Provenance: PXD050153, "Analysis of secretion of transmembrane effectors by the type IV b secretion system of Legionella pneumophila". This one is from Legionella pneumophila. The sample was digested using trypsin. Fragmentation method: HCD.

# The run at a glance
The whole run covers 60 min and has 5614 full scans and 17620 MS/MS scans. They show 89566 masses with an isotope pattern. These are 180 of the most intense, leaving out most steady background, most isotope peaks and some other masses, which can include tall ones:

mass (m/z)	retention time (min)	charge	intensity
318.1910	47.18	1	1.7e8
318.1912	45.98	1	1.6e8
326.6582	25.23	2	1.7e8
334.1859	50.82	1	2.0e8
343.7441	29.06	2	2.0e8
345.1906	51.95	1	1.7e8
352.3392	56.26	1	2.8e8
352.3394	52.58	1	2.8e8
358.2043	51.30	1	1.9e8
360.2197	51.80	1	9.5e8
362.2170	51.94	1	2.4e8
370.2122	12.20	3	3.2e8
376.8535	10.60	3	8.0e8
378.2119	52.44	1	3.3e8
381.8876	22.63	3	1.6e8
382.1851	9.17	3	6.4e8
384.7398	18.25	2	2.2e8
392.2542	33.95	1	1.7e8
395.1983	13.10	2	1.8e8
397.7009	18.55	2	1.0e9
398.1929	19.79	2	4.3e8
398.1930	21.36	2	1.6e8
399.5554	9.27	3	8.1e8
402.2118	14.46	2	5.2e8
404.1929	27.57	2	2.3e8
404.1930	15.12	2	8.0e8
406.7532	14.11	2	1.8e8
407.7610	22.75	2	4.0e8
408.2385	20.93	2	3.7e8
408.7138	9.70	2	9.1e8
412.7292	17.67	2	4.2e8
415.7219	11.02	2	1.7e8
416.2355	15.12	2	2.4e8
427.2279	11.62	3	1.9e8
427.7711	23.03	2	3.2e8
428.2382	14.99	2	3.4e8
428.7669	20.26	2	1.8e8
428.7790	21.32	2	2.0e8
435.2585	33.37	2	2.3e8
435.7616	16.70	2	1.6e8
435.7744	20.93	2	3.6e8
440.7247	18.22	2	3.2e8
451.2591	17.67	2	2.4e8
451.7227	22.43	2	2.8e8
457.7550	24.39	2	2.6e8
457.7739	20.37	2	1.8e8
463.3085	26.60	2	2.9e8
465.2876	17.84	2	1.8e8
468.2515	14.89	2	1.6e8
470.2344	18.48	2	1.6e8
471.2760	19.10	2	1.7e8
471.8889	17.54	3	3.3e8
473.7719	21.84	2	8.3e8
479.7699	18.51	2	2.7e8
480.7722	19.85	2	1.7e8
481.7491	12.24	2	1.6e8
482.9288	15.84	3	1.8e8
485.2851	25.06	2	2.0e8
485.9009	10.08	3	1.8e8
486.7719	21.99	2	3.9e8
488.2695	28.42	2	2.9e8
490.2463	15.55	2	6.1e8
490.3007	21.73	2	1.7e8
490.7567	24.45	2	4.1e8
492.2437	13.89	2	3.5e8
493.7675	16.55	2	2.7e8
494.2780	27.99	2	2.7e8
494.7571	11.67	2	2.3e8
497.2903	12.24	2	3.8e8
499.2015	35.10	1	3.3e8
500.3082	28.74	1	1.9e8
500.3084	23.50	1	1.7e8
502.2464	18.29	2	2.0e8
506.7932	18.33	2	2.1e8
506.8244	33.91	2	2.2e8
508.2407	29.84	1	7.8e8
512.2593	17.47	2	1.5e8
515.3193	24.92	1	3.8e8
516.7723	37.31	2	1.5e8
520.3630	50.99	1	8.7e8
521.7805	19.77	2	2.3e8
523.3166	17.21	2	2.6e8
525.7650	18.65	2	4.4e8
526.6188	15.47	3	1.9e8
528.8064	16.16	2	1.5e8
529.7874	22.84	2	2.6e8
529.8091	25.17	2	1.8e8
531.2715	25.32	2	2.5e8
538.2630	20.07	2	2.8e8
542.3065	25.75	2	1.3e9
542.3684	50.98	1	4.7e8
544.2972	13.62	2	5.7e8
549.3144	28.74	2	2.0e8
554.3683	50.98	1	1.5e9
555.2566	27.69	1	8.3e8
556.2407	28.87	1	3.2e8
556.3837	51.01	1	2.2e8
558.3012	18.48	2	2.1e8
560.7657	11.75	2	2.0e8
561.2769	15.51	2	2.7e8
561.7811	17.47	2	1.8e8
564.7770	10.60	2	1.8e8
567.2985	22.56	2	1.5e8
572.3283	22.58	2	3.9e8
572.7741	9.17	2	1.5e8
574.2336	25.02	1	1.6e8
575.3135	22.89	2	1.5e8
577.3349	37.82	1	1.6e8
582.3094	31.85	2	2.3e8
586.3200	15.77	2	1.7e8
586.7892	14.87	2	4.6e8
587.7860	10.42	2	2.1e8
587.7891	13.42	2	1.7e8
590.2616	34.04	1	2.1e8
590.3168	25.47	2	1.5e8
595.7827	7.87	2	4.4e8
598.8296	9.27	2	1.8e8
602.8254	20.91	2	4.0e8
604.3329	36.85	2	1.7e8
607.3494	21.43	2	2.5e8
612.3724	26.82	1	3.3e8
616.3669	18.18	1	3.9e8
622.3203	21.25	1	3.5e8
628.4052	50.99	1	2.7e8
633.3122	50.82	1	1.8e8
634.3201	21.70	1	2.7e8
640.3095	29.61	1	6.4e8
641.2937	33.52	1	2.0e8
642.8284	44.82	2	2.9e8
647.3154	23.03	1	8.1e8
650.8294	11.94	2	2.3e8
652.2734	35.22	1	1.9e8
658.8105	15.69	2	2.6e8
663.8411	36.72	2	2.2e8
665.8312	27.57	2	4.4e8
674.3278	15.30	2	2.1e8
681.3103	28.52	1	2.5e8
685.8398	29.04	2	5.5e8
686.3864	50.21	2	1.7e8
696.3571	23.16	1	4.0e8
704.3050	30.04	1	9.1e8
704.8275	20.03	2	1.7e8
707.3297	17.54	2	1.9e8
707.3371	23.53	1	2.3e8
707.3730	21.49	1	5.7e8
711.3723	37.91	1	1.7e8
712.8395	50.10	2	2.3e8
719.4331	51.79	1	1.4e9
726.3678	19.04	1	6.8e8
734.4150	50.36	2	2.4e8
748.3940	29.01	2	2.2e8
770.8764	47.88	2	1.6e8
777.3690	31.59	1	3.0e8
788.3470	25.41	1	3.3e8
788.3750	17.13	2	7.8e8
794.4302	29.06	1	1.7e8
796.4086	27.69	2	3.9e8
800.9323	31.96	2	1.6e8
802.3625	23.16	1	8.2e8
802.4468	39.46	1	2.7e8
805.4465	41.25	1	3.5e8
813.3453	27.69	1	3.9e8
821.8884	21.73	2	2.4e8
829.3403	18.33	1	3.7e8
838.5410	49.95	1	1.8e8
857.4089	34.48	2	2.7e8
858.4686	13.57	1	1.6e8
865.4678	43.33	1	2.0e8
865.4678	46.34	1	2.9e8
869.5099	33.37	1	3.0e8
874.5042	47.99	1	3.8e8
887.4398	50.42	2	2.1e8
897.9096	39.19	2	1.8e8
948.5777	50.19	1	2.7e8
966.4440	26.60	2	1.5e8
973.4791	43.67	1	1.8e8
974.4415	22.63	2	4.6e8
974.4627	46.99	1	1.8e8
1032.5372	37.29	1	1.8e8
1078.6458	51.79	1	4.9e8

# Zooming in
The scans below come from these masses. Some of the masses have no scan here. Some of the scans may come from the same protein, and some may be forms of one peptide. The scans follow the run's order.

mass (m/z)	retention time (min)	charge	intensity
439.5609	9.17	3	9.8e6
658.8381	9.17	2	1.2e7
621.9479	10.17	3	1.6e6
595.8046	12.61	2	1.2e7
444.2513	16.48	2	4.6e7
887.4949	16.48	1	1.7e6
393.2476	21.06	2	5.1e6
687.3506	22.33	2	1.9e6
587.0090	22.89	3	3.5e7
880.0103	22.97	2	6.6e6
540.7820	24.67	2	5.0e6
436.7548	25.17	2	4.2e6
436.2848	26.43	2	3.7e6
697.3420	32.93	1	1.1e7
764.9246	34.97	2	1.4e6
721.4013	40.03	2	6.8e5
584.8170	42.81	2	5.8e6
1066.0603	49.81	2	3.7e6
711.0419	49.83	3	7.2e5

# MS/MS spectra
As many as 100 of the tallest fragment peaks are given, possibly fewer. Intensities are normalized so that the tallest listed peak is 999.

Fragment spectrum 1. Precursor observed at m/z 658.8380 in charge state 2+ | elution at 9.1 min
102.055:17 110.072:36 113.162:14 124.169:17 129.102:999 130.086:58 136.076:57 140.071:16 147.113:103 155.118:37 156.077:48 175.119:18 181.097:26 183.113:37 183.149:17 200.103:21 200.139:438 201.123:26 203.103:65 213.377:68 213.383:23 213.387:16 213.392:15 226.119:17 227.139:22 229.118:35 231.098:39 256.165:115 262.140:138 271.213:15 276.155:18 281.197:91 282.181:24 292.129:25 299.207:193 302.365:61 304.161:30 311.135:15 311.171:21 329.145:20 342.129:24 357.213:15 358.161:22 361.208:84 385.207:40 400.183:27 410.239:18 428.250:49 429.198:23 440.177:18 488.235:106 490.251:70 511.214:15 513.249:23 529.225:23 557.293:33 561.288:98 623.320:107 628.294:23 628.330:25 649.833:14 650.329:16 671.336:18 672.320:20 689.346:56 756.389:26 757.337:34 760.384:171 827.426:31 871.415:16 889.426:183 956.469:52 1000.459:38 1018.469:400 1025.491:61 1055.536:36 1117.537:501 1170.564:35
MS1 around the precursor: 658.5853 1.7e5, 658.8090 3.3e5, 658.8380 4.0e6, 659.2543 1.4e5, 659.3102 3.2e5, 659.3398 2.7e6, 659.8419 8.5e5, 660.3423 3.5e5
Hits: {"AKVEEAQAEVDK": "secure, 99%"}
Peaks accounted for: {"y1-18": 129.102, "y10": 1117.537, "b2": 200.139, "y9": 1018.469, "b3": 299.207, "y8": 889.426, "y7": 760.384, "y2": 262.140, "y11^2": 623.320, "y1": 147.113, "y5": 561.288, "b3-18": 281.197, "y3": 361.208, "y4": 490.251, "y1-17": 130.086, "y6": 689.346, "b9": 956.469, "b4": 428.250, "y9-18": 1000.459, "b2-17": 183.113, "b10": 1055.536, "int VE": 229.118, "b11": 1170.564, "b5": 557.293, "b8": 827.426, "int EAQA": 400.183, "int VE-28": 201.123, "b7": 756.389, "b6": 628.330, "b3-17": 282.181, "int VEEA": 429.198, "int VEE": 358.161, "int AQ": 200.103, "int EAQ": 329.145, "y6-17": 672.320, "b4-18": 410.239, "y6-18": 671.336, "imm E": 102.055, "y8-18": 871.415, "p-17^2": 650.329, "int KVE": 357.213, "a3": 271.213, "int EAQ-18": 311.135, "p-18^2": 649.833}

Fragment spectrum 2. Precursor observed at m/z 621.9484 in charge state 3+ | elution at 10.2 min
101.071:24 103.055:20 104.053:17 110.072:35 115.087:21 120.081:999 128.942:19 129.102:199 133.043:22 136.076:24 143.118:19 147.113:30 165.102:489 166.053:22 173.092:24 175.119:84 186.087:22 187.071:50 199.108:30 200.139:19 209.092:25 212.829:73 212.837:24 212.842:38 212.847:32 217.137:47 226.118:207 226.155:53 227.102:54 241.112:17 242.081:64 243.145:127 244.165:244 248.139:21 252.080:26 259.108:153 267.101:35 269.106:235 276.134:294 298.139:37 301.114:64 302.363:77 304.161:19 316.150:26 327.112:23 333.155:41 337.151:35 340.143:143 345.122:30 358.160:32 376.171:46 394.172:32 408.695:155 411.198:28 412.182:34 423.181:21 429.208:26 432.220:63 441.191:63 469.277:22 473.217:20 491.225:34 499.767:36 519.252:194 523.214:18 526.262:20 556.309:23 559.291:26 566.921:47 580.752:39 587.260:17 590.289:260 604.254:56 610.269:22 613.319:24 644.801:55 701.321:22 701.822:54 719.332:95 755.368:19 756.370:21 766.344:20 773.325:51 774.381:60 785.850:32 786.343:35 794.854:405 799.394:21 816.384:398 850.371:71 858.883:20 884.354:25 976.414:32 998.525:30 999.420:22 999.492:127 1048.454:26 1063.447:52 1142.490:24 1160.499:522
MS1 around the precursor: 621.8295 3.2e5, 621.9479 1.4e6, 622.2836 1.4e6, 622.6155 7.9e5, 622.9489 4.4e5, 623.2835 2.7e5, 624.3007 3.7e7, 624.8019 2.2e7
Hits: {"FQGENKPSC[+57.0215]PEASGAER": "secure, 99%"}
Peaks accounted for: {"imm F": 120.081, "y11": 1160.499, "y15^2": 794.854, "y8": 816.384, "b2": 276.134, "y6": 590.289, "y5": 519.252, "y8^2": 408.695, "b2-17": 259.108, "int NK": 243.145, "y7": 719.332, "y1": 175.119, "y16-17^2": 850.371, "int GEN": 301.114, "y4": 432.220, "y12^2": 644.801, "y13^2": 701.822, "int PE": 227.102, "int KP": 226.155, "y10": 1063.447, "int GE": 187.071, "b3": 333.155, "y11^2": 580.752, "int PEA": 298.139, "y15-17^2": 786.343, "y9": 976.414, "y15-18^2": 785.850, "int PSC[+57.0215]": 345.122, "int PE-28": 199.108, "int GENK": 429.208, "b9": 1048.454, "int PE-18": 209.092, "imm Q": 101.071, "y11-18": 1142.490, "int PSC[+57.0215]-18": 327.112, "y7-18": 701.321, "imm C(cam)": 133.043, "int QG": 186.087, "a2": 248.139, "y14^2": 766.344, "y16^2": 858.883, "int KPSC[+57.0215]": 473.217, "y2": 304.161}

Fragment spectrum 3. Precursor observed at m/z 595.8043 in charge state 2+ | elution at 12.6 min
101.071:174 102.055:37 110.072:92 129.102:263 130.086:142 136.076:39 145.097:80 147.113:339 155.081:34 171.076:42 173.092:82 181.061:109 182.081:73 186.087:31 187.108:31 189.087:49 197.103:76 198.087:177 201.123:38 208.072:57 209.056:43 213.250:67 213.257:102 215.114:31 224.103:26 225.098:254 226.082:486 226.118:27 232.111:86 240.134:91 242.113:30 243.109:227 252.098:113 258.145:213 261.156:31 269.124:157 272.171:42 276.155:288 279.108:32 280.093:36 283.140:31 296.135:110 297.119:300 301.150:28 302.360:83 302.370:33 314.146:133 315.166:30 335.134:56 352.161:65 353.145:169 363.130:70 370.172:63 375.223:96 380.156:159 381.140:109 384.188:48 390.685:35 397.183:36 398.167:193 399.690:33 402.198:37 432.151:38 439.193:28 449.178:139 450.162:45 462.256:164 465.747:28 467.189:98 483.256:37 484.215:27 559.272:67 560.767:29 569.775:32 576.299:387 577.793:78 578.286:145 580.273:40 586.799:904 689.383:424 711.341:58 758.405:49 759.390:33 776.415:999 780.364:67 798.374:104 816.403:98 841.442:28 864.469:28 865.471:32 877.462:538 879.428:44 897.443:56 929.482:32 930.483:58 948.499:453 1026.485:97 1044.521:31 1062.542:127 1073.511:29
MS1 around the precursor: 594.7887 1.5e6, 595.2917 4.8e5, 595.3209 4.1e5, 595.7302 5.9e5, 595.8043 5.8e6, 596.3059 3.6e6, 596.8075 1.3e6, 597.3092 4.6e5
Hits: {"QNATSLNSVEK": "secure, 99%"}
Peaks accounted for: {"y7": 776.415, "p-18^2": 586.799, "y8": 877.462, "b2-17": 226.082, "y9": 948.499, "y6": 689.383, "y5": 576.299, "y1": 147.113, "b3-17": 297.119, "y2": 276.155, "y1-18": 129.102, "b2-18": 225.098, "b2": 243.109, "y2-18": 258.145, "b4-17": 398.167, "a1": 101.071, "y4": 462.256, "y1-17": 130.086, "b3": 314.146, "y10": 1062.542, "b3-18": 296.135, "b8-18": 798.374, "b10-18": 1026.485, "y3": 375.223, "int AT": 173.092, "int AT-28": 145.097, "y5-17": 559.272, "y9-18": 930.483, "b7-18": 711.341, "b9-18": 897.443, "y7-18": 758.405, "int TS": 189.087, "int TS-18": 171.076, "int SL": 201.123, "int SLNS": 402.198, "imm E": 102.055, "b4-18": 397.183, "int AT-18": 155.081, "y7-17": 759.390, "int NA": 186.087, "int SV": 187.108, "int NSV-18": 283.140, "a2": 215.114, "int SLN": 315.166, "y9-18^2": 465.747, "int NSV": 301.150, "b5-18": 484.215}

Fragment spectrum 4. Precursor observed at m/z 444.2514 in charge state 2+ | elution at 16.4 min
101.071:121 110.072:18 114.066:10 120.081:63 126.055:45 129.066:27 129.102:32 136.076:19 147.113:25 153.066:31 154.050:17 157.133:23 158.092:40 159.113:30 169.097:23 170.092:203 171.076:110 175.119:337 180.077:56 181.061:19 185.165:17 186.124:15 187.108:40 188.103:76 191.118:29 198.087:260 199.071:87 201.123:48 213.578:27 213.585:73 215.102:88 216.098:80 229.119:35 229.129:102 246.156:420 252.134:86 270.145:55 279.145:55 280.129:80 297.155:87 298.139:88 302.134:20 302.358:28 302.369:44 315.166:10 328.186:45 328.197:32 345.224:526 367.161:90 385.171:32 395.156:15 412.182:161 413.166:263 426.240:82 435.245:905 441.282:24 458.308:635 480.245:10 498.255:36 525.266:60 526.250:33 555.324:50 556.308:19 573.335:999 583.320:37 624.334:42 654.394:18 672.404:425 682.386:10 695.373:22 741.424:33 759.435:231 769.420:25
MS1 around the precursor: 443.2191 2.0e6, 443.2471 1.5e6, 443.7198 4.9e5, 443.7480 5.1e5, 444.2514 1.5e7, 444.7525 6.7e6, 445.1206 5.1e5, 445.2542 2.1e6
Hits: {"QSVDLVAR": "secure, 99%"}
Peaks accounted for: {"y5": 573.335, "p-18^2": 435.245, "y4": 458.308, "y3": 345.224, "y6": 672.404, "y2": 246.156, "y1": 175.119, "b4-17": 413.166, "b2-18": 198.087, "y7": 759.435, "b4-18": 412.182, "a1": 101.071, "y2-17": 229.129, "int VD": 215.102, "b3-17": 298.139, "b2-17": 199.071, "b3-18": 297.155, "b2": 216.098, "a2": 188.103, "b5-18": 525.266, "y5-18": 555.324, "int DL-28": 201.123, "int VDL": 328.186, "b6-18": 624.334, "y1-17": 158.092, "int SV": 187.108, "int DL": 229.119, "y7-18": 741.424, "b5-17": 526.250, "y3-17": 328.197, "int SV-28": 159.113, "y4-17": 441.282, "int SV-18": 169.097, "b7-18": 695.373, "int SVD": 302.134, "y5-17": 556.308, "y6-18": 654.394, "b3": 315.166}

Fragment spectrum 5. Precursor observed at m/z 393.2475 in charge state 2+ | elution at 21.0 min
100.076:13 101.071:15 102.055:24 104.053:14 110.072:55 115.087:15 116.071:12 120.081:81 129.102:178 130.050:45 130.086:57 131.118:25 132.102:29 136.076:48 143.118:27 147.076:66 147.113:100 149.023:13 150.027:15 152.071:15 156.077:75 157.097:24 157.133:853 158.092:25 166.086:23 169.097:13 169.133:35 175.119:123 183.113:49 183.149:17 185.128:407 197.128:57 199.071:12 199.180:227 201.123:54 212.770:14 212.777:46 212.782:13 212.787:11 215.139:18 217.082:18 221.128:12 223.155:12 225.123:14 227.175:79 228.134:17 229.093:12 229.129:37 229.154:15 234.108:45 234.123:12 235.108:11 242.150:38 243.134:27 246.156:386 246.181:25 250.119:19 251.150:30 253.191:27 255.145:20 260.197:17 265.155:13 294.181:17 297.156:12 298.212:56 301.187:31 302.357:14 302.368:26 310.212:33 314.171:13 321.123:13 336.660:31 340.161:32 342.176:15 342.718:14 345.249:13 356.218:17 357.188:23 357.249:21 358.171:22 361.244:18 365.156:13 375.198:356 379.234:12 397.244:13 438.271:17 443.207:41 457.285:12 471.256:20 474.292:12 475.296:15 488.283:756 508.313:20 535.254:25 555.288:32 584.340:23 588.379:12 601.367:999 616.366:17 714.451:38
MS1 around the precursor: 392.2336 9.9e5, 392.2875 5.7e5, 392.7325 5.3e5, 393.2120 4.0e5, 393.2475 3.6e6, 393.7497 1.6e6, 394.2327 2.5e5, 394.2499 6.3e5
Hits: {"AIINNLK": "favoured, 70%", "something else": "outside chance, 30%"}
Peaks accounted for: {"y5": 601.367, "a2": 157.133, "y4": 488.283, "b2": 185.128, "int II-28": 199.180, "y1-18": 129.102, "y1": 147.113, "int II": 227.175, "y1-17": 130.086, "b3": 298.212, "y6": 714.451, "y5^2": 301.187, "y5-17": 584.340, "y4-17": 471.256, "int IN": 228.134, "y2": 260.197, "int INN": 342.176, "int NN": 229.093}

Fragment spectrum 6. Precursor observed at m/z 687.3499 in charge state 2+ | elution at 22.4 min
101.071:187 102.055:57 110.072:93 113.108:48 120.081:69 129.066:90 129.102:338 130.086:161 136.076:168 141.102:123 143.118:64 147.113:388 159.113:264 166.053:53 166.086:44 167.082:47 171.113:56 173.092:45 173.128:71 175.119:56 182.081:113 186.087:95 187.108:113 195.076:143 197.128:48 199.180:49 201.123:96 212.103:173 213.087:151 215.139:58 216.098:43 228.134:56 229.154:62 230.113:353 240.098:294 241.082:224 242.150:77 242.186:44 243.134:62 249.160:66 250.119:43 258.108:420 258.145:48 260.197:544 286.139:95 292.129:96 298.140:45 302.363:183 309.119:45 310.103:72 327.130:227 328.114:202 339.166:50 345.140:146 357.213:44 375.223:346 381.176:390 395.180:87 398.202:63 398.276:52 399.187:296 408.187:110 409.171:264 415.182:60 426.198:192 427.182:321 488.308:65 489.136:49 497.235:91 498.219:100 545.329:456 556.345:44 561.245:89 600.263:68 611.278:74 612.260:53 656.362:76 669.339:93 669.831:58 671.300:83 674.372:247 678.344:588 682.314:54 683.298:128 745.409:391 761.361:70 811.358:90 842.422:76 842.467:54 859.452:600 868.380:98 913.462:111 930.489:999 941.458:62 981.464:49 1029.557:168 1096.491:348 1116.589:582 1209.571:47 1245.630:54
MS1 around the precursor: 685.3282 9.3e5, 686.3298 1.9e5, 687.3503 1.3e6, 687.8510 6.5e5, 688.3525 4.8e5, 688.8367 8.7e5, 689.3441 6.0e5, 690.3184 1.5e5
Hits: {"QESVANAEGIDLK": "secure, 99%"}
Peaks accounted for: {"y9": 930.489, "y8": 859.452, "p-18^2": 678.344, "y11": 1116.589, "y2": 260.197, "y5": 545.329, "b2": 258.108, "y7": 745.409, "y1": 147.113, "a2": 230.113, "b11-18": 1096.491, "y3": 375.223, "y1-18": 129.102, "b4-17": 427.182, "b2-18": 240.098, "int SV-28": 159.113, "y6": 674.372, "b3-18": 327.130, "b2-17": 241.082, "b3-17": 328.114, "b4-18": 426.198, "a1": 101.071, "y10": 1029.557, "y1-17": 130.086, "b3": 345.140, "b7-17": 683.298, "int SV": 187.108, "y9-17": 913.462, "b5-17": 498.219, "b9-18": 868.380, "int GID": 286.139, "int AN": 186.087, "b5-18": 497.235, "b8-18": 811.358, "y8-17": 842.422, "y6-18": 656.362, "b6-18": 611.278, "y4": 488.308, "int VA-28": 143.118, "int EGID": 415.182, "imm E": 102.055, "int VA": 171.113, "b7-18": 682.314, "y12": 1245.630, "b6-17": 612.260, "b10-18": 981.464, "int SVA": 258.145, "b12-18": 1209.571, "y2-18": 242.186, "y3-18": 357.213}

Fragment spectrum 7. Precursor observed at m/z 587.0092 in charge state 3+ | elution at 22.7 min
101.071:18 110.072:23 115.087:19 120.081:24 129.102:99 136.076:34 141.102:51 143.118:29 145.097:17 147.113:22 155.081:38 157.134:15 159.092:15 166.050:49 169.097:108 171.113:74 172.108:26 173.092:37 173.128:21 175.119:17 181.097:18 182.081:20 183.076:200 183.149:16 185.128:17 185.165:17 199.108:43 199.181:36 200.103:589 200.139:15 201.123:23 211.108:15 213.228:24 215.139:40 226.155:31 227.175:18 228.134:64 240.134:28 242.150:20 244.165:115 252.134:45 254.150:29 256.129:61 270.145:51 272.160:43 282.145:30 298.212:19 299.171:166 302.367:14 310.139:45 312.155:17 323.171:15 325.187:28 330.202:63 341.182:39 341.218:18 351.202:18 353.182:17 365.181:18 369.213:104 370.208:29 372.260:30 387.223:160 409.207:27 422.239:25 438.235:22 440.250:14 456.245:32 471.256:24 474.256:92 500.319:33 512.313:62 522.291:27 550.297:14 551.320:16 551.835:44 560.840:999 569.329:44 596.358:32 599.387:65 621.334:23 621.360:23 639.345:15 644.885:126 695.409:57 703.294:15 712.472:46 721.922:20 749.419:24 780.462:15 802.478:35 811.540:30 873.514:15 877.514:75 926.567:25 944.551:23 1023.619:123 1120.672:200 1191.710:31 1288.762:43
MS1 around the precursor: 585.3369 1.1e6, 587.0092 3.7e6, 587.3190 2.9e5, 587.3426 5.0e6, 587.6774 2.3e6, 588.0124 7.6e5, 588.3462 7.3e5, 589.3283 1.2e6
Hits: {"AQVATPAPPDVIVQKPK": "secure, 99%"}
Peaks accounted for: {"y10^2": 560.840, "b2": 200.103, "y10": 1120.672, "b2-17": 183.076, "b3": 299.171, "y12^2": 644.885, "y9": 1023.619, "y2": 244.165, "int PA": 169.097, "int VATP": 369.213, "y1-18": 129.102, "int VA": 171.113, "y5": 599.387, "int QV": 228.134, "y9^2": 512.313, "y13^2": 695.409, "int ATP": 270.145, "int PA-28": 141.102, "y6": 712.472, "int PPD": 310.139, "int ATP-18": 252.134, "y10-18^2": 551.835, "int TP": 199.108, "y12": 1288.762, "int VAT": 272.160, "int ATPA": 341.182, "int AT-18": 155.081, "int AT": 173.092, "y4": 500.319, "y11^2": 596.358, "y2-18": 226.155, "y11": 1191.710, "y3": 372.260, "y7": 811.540, "b3-17": 282.145, "int VAT-18": 254.150, "b4": 370.208, "int VA-28": 143.118, "int PPDVI": 522.291, "int PPDV": 409.207, "a2": 172.108, "y8": 926.567, "b5": 471.256, "b15-18^2": 749.419, "int PPDVIV": 621.360, "b7-18": 621.334, "y1": 147.113, "y4-17^2": 242.150, "y14-18^2": 721.922, "int IVQ": 341.218, "int TP-18": 181.097, "imm Q": 101.071, "int AT-28": 145.097, "b4-17": 353.182, "int PDV": 312.155, "y15^2": 780.462, "int QV-28": 200.139, "b7": 639.345, "b6-18": 550.297}

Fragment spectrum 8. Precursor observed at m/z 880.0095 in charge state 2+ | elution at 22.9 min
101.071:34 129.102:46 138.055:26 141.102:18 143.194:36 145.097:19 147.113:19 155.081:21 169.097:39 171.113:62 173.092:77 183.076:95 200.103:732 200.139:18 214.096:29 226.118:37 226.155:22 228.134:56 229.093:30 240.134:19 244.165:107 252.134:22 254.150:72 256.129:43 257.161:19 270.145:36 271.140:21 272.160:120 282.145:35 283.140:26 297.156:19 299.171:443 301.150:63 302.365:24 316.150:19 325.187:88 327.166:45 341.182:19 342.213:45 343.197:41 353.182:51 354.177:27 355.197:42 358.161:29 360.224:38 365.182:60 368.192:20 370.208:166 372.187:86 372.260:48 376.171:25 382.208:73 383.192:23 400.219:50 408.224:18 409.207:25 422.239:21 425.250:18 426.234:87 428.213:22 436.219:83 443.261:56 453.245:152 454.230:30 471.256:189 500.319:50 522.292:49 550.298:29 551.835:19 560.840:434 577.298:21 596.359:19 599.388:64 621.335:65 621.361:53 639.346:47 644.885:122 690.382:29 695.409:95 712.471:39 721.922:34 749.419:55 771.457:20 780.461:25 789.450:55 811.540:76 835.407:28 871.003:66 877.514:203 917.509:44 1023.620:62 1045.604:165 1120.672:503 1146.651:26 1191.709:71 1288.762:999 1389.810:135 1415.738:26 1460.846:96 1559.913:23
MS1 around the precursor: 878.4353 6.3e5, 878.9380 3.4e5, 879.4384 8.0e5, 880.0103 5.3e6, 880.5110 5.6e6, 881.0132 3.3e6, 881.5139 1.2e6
The same neutral mass as scan 7, in a different charge state and at about the same time. The peaks in common include scan 7's y10, y10^2, y11, y11^2, y12, y12^2, y13^2 and y15^2.
Hits: {"AQVATPAPPDVIVQKPK": "secure, 99%"}
Peaks accounted for: {"y12": 1288.762, "b2": 200.103, "y10": 1120.672, "b3": 299.171, "y10^2": 560.840, "b5": 471.256, "b4": 370.208, "b5-18": 453.245, "y13": 1389.810, "y12^2": 644.885, "int VAT": 272.160, "y2": 244.165, "y14": 1460.846, "y13^2": 695.409, "b2-17": 183.076, "int AT": 173.092, "y7": 811.540, "int VAT-18": 254.150, "y11": 1191.709, "p-18^2": 871.003, "b7-18": 621.335, "y5": 599.388, "y9": 1023.620, "int VA": 171.113, "a5": 443.261, "int QV": 228.134, "b15-18^2": 749.419, "int PPDVIV": 621.361, "b4-17": 353.182, "y4": 500.319, "int QVAT": 400.219, "int PPDVI": 522.292, "y3": 372.260, "b7": 639.346, "y1-18": 129.102, "a4": 342.213, "int PA": 169.097, "y6": 712.471, "int ATP": 270.145, "b3-17": 282.145, "imm Q": 101.071, "y14-18^2": 721.922, "b5-17": 454.230, "b6-18": 550.298, "y15^2": 780.461, "int PPDV": 409.207, "y15": 1559.913, "y2-18": 226.155, "int ATP-18": 252.134, "int AT-18": 155.081, "int PAPPDV": 577.298, "y15-18^2": 771.457, "int QK": 257.161, "y10-18^2": 551.835, "int ATPA": 341.182, "y11^2": 596.359, "int AT-28": 145.097, "y1": 147.113, "int QV-28": 200.139, "int PA-28": 141.102}

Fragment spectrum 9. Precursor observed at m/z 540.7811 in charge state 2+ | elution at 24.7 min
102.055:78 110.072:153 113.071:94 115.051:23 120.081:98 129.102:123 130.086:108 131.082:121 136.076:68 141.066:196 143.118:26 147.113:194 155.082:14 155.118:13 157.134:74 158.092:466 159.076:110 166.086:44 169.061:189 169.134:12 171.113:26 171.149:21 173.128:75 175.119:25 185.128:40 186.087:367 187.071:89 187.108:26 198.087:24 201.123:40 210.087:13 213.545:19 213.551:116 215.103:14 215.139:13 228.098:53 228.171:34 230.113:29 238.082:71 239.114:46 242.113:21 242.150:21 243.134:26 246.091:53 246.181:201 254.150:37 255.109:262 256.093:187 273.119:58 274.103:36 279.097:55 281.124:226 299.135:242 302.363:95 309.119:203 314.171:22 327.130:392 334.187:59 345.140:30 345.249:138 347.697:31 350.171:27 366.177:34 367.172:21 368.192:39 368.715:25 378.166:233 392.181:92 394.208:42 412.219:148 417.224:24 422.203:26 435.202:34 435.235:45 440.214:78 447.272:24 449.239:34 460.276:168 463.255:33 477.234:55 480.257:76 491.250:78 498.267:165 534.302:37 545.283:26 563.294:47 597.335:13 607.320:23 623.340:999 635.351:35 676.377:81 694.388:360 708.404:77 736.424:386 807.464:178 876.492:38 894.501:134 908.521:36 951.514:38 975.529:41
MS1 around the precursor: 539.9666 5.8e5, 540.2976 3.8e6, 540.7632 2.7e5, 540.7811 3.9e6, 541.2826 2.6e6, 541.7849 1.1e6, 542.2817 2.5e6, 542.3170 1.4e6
Hits: {"EGSAIYDVVK": "secure, 99%"}
Peaks accounted for: {"y5": 623.340, "b4-18": 327.130, "y6": 736.424, "int YDV": 378.166, "y2": 246.181, "y1": 147.113, "b2-18": 169.061, "b3-18": 256.093, "y7": 807.464, "y4": 460.276, "y3": 345.249, "y8": 894.501, "y1-18": 129.102, "a2": 159.076, "y1-17": 130.086, "int IYD": 392.181, "b2": 187.071, "int IYDV": 491.250, "b5-18": 440.214, "a1": 102.055, "imm Y": 136.076, "int YDVV": 477.234, "y9": 951.514, "b3": 274.103, "y2-18": 228.171, "b4": 345.140, "y6^2": 368.715, "int DVV": 314.171}

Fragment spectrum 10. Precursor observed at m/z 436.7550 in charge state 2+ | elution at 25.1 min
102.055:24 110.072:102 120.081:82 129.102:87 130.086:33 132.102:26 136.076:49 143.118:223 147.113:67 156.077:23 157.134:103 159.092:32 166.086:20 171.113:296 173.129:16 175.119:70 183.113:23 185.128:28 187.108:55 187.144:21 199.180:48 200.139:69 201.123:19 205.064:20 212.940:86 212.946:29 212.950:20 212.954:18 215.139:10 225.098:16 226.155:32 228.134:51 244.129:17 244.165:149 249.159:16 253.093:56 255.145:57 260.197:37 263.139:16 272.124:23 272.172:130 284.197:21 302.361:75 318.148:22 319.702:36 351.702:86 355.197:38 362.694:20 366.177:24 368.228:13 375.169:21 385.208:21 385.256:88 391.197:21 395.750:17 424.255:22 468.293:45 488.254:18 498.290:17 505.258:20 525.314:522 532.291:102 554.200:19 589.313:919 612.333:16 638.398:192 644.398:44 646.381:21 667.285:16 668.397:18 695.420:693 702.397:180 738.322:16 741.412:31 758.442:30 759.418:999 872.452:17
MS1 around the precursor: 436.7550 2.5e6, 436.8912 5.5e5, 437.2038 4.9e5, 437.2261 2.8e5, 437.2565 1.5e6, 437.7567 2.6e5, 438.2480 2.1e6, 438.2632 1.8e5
Hits: {"IGIGM[+15.9949]LPR": "secure, 99%"}
Peaks accounted for: {"y7": 759.418, "y5": 589.313, "y7-64": 695.420, "y5-64": 525.314, "b2": 171.113, "a2": 143.118, "y6-64": 638.398, "y6": 702.397, "y2": 272.172, "y4": 532.291, "y3": 385.256, "y6^2": 351.702, "y1": 175.119, "y2-17": 255.145, "int GIG": 228.134, "y4-64": 468.293, "y6-64^2": 319.702, "int IGM[+15.9949]": 318.148, "b5-64": 424.255, "b3": 284.197, "int GIGM[+15.9949]": 375.169, "int GM[+15.9949]": 205.064, "b5": 488.254, "y3-17": 368.228}

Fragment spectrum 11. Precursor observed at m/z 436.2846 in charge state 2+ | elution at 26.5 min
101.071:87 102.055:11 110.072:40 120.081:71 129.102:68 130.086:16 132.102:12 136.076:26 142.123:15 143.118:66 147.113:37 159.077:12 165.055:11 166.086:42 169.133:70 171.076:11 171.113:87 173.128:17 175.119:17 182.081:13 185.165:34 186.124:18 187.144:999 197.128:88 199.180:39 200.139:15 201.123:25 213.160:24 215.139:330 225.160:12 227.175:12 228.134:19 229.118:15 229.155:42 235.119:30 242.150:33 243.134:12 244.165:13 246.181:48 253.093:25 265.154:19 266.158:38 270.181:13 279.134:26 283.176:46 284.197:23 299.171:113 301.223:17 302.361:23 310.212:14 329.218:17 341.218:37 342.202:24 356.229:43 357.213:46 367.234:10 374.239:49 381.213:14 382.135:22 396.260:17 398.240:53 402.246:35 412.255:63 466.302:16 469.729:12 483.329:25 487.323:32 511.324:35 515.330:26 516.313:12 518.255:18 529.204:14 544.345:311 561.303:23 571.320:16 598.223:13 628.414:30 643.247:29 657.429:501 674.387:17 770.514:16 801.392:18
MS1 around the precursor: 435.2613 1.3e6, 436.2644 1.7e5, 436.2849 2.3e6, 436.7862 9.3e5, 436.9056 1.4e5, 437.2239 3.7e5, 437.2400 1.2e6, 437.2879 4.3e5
Hits: {"TLIGIQVK": "secure, 99%"}
Peaks accounted for: {"a2": 187.144, "y6": 657.429, "b2": 215.139, "y5": 544.345, "int GIQ": 299.171, "b2-18": 197.128, "int IG": 171.113, "imm Q": 101.071, "y1-18": 129.102, "int IG-28": 143.118, "int IGIQ": 412.255, "int GIQV": 398.240, "y3": 374.239, "y2": 246.181, "y3-17": 357.213, "y3-18": 356.229, "y2-17": 229.155, "int LI-28": 199.180, "y1": 147.113, "int IQV": 341.218, "int IQ": 242.150, "y4": 487.323, "int LIG": 284.197, "int QV": 228.134, "y6^2": 329.218, "y7": 770.514, "y1-17": 130.086, "int QV-28": 200.139, "b3-18": 310.212, "y4^2": 244.165, "int LI": 227.175, "b4-18": 367.234}

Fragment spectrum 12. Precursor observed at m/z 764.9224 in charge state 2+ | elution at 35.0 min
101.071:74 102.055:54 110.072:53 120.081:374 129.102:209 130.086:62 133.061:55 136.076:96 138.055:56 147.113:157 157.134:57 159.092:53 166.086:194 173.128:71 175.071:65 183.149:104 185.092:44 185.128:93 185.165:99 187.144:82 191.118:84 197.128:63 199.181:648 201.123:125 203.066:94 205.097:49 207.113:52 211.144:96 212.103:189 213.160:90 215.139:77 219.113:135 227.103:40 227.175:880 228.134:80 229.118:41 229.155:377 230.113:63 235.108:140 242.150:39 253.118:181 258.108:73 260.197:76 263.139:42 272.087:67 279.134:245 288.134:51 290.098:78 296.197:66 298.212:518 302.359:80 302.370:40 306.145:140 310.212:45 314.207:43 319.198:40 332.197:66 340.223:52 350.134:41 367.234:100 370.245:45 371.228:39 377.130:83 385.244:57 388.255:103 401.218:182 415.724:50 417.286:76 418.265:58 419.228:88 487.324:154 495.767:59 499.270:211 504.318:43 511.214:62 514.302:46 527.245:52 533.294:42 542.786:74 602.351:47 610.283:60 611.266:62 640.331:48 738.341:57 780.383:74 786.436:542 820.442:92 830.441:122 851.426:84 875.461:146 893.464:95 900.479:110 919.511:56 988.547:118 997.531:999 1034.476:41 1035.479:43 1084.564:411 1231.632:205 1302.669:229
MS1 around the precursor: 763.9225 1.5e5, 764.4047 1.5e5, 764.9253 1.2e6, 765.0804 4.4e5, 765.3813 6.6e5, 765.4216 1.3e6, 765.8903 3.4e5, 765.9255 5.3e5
Hits: {"ILAFSPNPSDVQIK": "secure, 99%"}
Peaks accounted for: {"y9": 997.531, "b2": 227.175, "a2": 199.181, "y7": 786.436, "b3": 298.212, "y10": 1084.564, "imm F": 120.081, "y12": 1302.669, "y9^2": 499.270, "y1-18": 129.102, "y11": 1231.632, "int PN": 212.103, "y1": 147.113, "y4": 487.324, "int AFS": 306.145, "int FS": 235.108, "int AF": 219.113, "y8": 900.479, "y3": 388.255, "int SD": 203.066, "int LA": 185.128, "int LAFS": 419.228, "int AF-28": 191.118, "int VQ": 228.134, "y2": 260.197, "y10^2": 542.786, "imm Q": 101.071, "int LAF": 332.197, "int SD-28": 175.071, "y1-17": 130.086, "int PNPSD": 511.214, "int PNPSDV": 610.283, "int LA-28": 157.134, "int PSDVQ": 527.245, "int FS-28": 207.113, "int AFS-18": 288.134, "int PSDVQI": 640.331, "y5": 602.351, "b5-18": 514.302, "y3-18": 370.245, "int SP": 185.092, "int QI": 242.150, "y3-17": 371.228}

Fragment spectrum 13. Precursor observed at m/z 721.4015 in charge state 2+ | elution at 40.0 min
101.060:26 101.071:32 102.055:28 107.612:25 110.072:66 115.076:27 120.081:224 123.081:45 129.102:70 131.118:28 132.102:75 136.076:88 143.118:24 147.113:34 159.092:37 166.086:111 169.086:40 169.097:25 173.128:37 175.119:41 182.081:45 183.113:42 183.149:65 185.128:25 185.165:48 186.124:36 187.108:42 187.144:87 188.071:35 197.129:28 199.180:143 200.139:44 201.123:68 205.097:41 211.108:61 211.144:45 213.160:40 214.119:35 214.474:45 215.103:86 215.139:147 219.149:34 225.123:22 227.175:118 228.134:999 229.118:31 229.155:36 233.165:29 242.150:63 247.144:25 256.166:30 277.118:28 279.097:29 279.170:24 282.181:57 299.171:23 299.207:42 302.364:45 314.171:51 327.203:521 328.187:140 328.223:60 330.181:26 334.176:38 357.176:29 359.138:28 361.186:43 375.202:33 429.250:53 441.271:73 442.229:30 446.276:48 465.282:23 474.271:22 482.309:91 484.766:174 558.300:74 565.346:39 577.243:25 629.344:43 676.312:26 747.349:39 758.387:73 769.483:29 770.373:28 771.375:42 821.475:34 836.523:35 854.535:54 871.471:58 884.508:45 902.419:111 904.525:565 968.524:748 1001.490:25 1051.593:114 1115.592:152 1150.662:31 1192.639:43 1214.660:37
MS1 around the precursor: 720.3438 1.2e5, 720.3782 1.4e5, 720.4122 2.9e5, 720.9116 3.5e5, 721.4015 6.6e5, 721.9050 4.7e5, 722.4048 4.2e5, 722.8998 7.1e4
Hits: {"LNVFPIEM[+15.9949]PPLR": "probable, 95%"}
Peaks accounted for: {"b2": 228.134, "y8": 968.524, "y8-64": 904.525, "b3": 327.203, "imm F": 120.081, "y8^2": 484.766, "y9": 1115.592, "y9-64": 1051.593, "y4": 482.309, "y9^2": 558.300, "y6": 758.387, "int PI-28": 183.149, "b2-17": 211.108, "y7": 871.471, "a4": 446.276, "int PI": 211.144, "a2": 200.139, "int NVF": 361.186, "y5": 629.344, "a3": 299.207, "y1": 175.119, "y5-64": 565.346, "y10": 1214.660, "int NV-28": 186.124, "int NV": 214.119, "int VF-28": 219.149, "y10-64": 1150.662, "imm E": 102.055, "int VF": 247.144, "y4-17": 465.282, "b4": 474.271}

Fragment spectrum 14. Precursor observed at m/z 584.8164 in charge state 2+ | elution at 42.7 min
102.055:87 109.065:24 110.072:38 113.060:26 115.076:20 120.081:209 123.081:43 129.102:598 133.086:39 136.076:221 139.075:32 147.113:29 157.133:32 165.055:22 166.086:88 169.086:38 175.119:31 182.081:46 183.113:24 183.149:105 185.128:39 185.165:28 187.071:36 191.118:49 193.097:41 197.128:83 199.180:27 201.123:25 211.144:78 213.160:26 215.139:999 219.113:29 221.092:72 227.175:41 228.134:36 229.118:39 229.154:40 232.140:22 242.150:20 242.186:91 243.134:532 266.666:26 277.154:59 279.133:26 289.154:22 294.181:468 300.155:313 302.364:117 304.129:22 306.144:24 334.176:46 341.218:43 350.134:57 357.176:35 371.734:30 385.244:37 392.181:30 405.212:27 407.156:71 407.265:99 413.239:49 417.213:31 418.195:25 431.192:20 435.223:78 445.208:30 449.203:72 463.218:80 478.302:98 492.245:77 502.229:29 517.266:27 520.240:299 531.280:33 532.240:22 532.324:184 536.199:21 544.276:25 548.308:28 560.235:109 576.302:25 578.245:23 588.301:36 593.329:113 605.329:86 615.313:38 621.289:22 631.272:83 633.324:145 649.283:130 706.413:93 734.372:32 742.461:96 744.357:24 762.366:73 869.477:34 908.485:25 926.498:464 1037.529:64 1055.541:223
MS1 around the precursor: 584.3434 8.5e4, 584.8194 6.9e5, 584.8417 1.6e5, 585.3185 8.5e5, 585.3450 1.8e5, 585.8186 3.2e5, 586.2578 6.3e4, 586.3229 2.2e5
Hits: {"IEGYLDAIKF": "secure, 99%"}
Peaks accounted for: {"a2": 215.139, "b2": 243.134, "y2": 294.181, "y8": 926.498, "b3": 300.155, "y9": 1055.541, "imm Y": 136.076, "imm F": 120.081, "y5": 593.329, "y3": 407.265, "y4": 478.302, "y6": 706.413, "int IK": 242.186, "y1": 166.086, "imm E": 102.055, "b4": 463.218, "a4": 435.223, "b7": 762.366, "int GYLD": 449.203, "int GY": 221.092, "y9-18": 1037.529, "y2-17": 277.154, "int EGY": 350.134, "int LDAI": 413.239, "int GYL": 334.176, "int GY-28": 193.097, "int LD": 229.118, "int AI": 185.128, "int EG": 187.071, "y7": 869.477, "a7": 734.372, "int AI-28": 157.133, "b4-18": 445.208, "int YLD": 392.181, "a5": 548.308, "y8-18": 908.485, "b5": 576.302, "int LD-28": 201.123, "b7-18": 744.357}

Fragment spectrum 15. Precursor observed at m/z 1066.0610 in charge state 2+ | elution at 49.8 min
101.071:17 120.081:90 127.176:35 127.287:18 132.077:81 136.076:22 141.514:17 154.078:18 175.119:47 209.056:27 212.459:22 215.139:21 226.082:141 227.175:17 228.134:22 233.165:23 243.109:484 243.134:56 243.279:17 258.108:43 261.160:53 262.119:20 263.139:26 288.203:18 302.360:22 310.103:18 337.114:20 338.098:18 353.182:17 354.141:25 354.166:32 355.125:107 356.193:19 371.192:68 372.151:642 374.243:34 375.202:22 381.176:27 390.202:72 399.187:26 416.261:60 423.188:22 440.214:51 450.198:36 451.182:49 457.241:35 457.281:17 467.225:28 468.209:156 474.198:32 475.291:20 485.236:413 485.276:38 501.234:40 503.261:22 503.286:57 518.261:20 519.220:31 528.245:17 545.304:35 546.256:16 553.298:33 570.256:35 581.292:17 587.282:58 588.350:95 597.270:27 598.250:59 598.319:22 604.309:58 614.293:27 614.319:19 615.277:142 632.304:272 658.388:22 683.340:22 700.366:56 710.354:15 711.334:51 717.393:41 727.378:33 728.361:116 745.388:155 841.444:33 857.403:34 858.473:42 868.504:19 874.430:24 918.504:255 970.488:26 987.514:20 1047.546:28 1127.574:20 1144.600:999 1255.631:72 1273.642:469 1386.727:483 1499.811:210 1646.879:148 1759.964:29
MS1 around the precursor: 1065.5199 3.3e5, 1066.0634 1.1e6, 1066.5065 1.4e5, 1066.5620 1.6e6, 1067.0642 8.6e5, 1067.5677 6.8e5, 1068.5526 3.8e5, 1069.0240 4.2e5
Hits: {"NQELFIIEPEPYLEQLR": "secure, 99%"}
Peaks accounted for: {"y9": 1144.600, "b3": 372.151, "b2": 243.109, "y11": 1386.727, "y10": 1273.642, "b4": 485.236, "b5": 632.304, "y7": 918.504, "y12": 1499.811, "b4-17": 468.209, "b6": 745.388, "y13": 1646.879, "b5-17": 615.277, "b2-17": 226.082, "b6-17": 728.361, "b3-17": 355.125, "imm F": 120.081, "int ELF": 390.202, "y10-18": 1255.631, "int QEL": 371.192, "y3": 416.261, "a5": 604.309, "int ELFI": 503.286, "int EL": 243.134, "int LF": 261.160, "y1": 175.119, "int QE": 258.108, "b7": 858.473, "a6": 717.393, "y4": 545.304, "a4": 457.241, "int LFI": 374.243, "b7-17": 841.444, "b6-18": 727.378, "y14": 1759.964, "y8": 1047.546, "b4-18": 467.225, "b5-18": 614.293, "b8-17": 970.488, "b3-18": 354.141, "int LF-28": 233.165, "imm Y": 136.076, "y5": 658.388, "int EL-28": 215.139, "y9-17": 1127.574, "b8": 987.514, "int QELF": 518.261, "y2": 288.203, "int II": 227.175, "int QEL-18": 353.182, "imm Q": 101.071}

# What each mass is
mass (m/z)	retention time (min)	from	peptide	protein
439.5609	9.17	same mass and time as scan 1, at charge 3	AKVEEAQAEVDK	lmxE
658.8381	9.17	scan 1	AKVEEAQAEVDK	lmxE
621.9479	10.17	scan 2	FQGENKPSC[+57.0215]PEASGAER	fleQ
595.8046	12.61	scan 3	QNATSLNSVEK	lmxE
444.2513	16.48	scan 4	QSVDLVAR	lmxE
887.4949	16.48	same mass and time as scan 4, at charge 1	QSVDLVAR	lmxE
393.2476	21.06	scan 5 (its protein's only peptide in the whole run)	AIINNLK (uncertain)	lem4, if the peptide is right (rests on one peptide)
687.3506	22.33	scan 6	QESVANAEGIDLK	fleQ
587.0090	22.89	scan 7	AQVATPAPPDVIVQKPK	lmxE
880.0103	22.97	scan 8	AQVATPAPPDVIVQKPK	lmxE
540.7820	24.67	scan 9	EGSAIYDVVK	Cation:proton antiporter (A0AAN5KPD1)
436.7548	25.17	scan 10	IGIGM[+15.9949]LPR	Cation:proton antiporter (A0AAN5KPD1)
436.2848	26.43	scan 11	TLIGIQVK	Cation:proton antiporter (A0AAN5KPD1)
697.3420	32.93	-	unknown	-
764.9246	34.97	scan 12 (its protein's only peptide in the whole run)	ILAFSPNPSDVQIK	FecR domain-containing protein (A0AAN5PXK8) (rests on one peptide)
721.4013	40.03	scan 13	LNVFPIEM[+15.9949]PPLR	fleQ
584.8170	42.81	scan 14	IEGYLDAIKF	lmxE
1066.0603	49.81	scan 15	NQELFIIEPEPYLEQLR	lmxE
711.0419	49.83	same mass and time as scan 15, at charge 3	NQELFIIEPEPYLEQLR	lmxE

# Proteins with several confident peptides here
- Scans 1, 3, 4, 7, 8, 14 and 15: 6 peptides of Efflux RND transporter periplasmic adaptor subunit (lmxE, Q8RNR1). These scans cover residues 37-53, 71-88, 97-113, 142-152 and 155-166 of its 388 residues.
- Scans 2, 6 and 13: 3 peptides of Transcriptional regulator FleQ (fleQ, Q5ZX79). These scans cover residues 298-309, 381-397 and 406-418 of its 471 residues.
- Scans 9, 10 and 11: 3 peptides of Cation:proton antiporter (I8Y58_000586, A0AAN5KPD1). These scans cover residues 86-95, 372-379 and 419-426 of its 479 residues.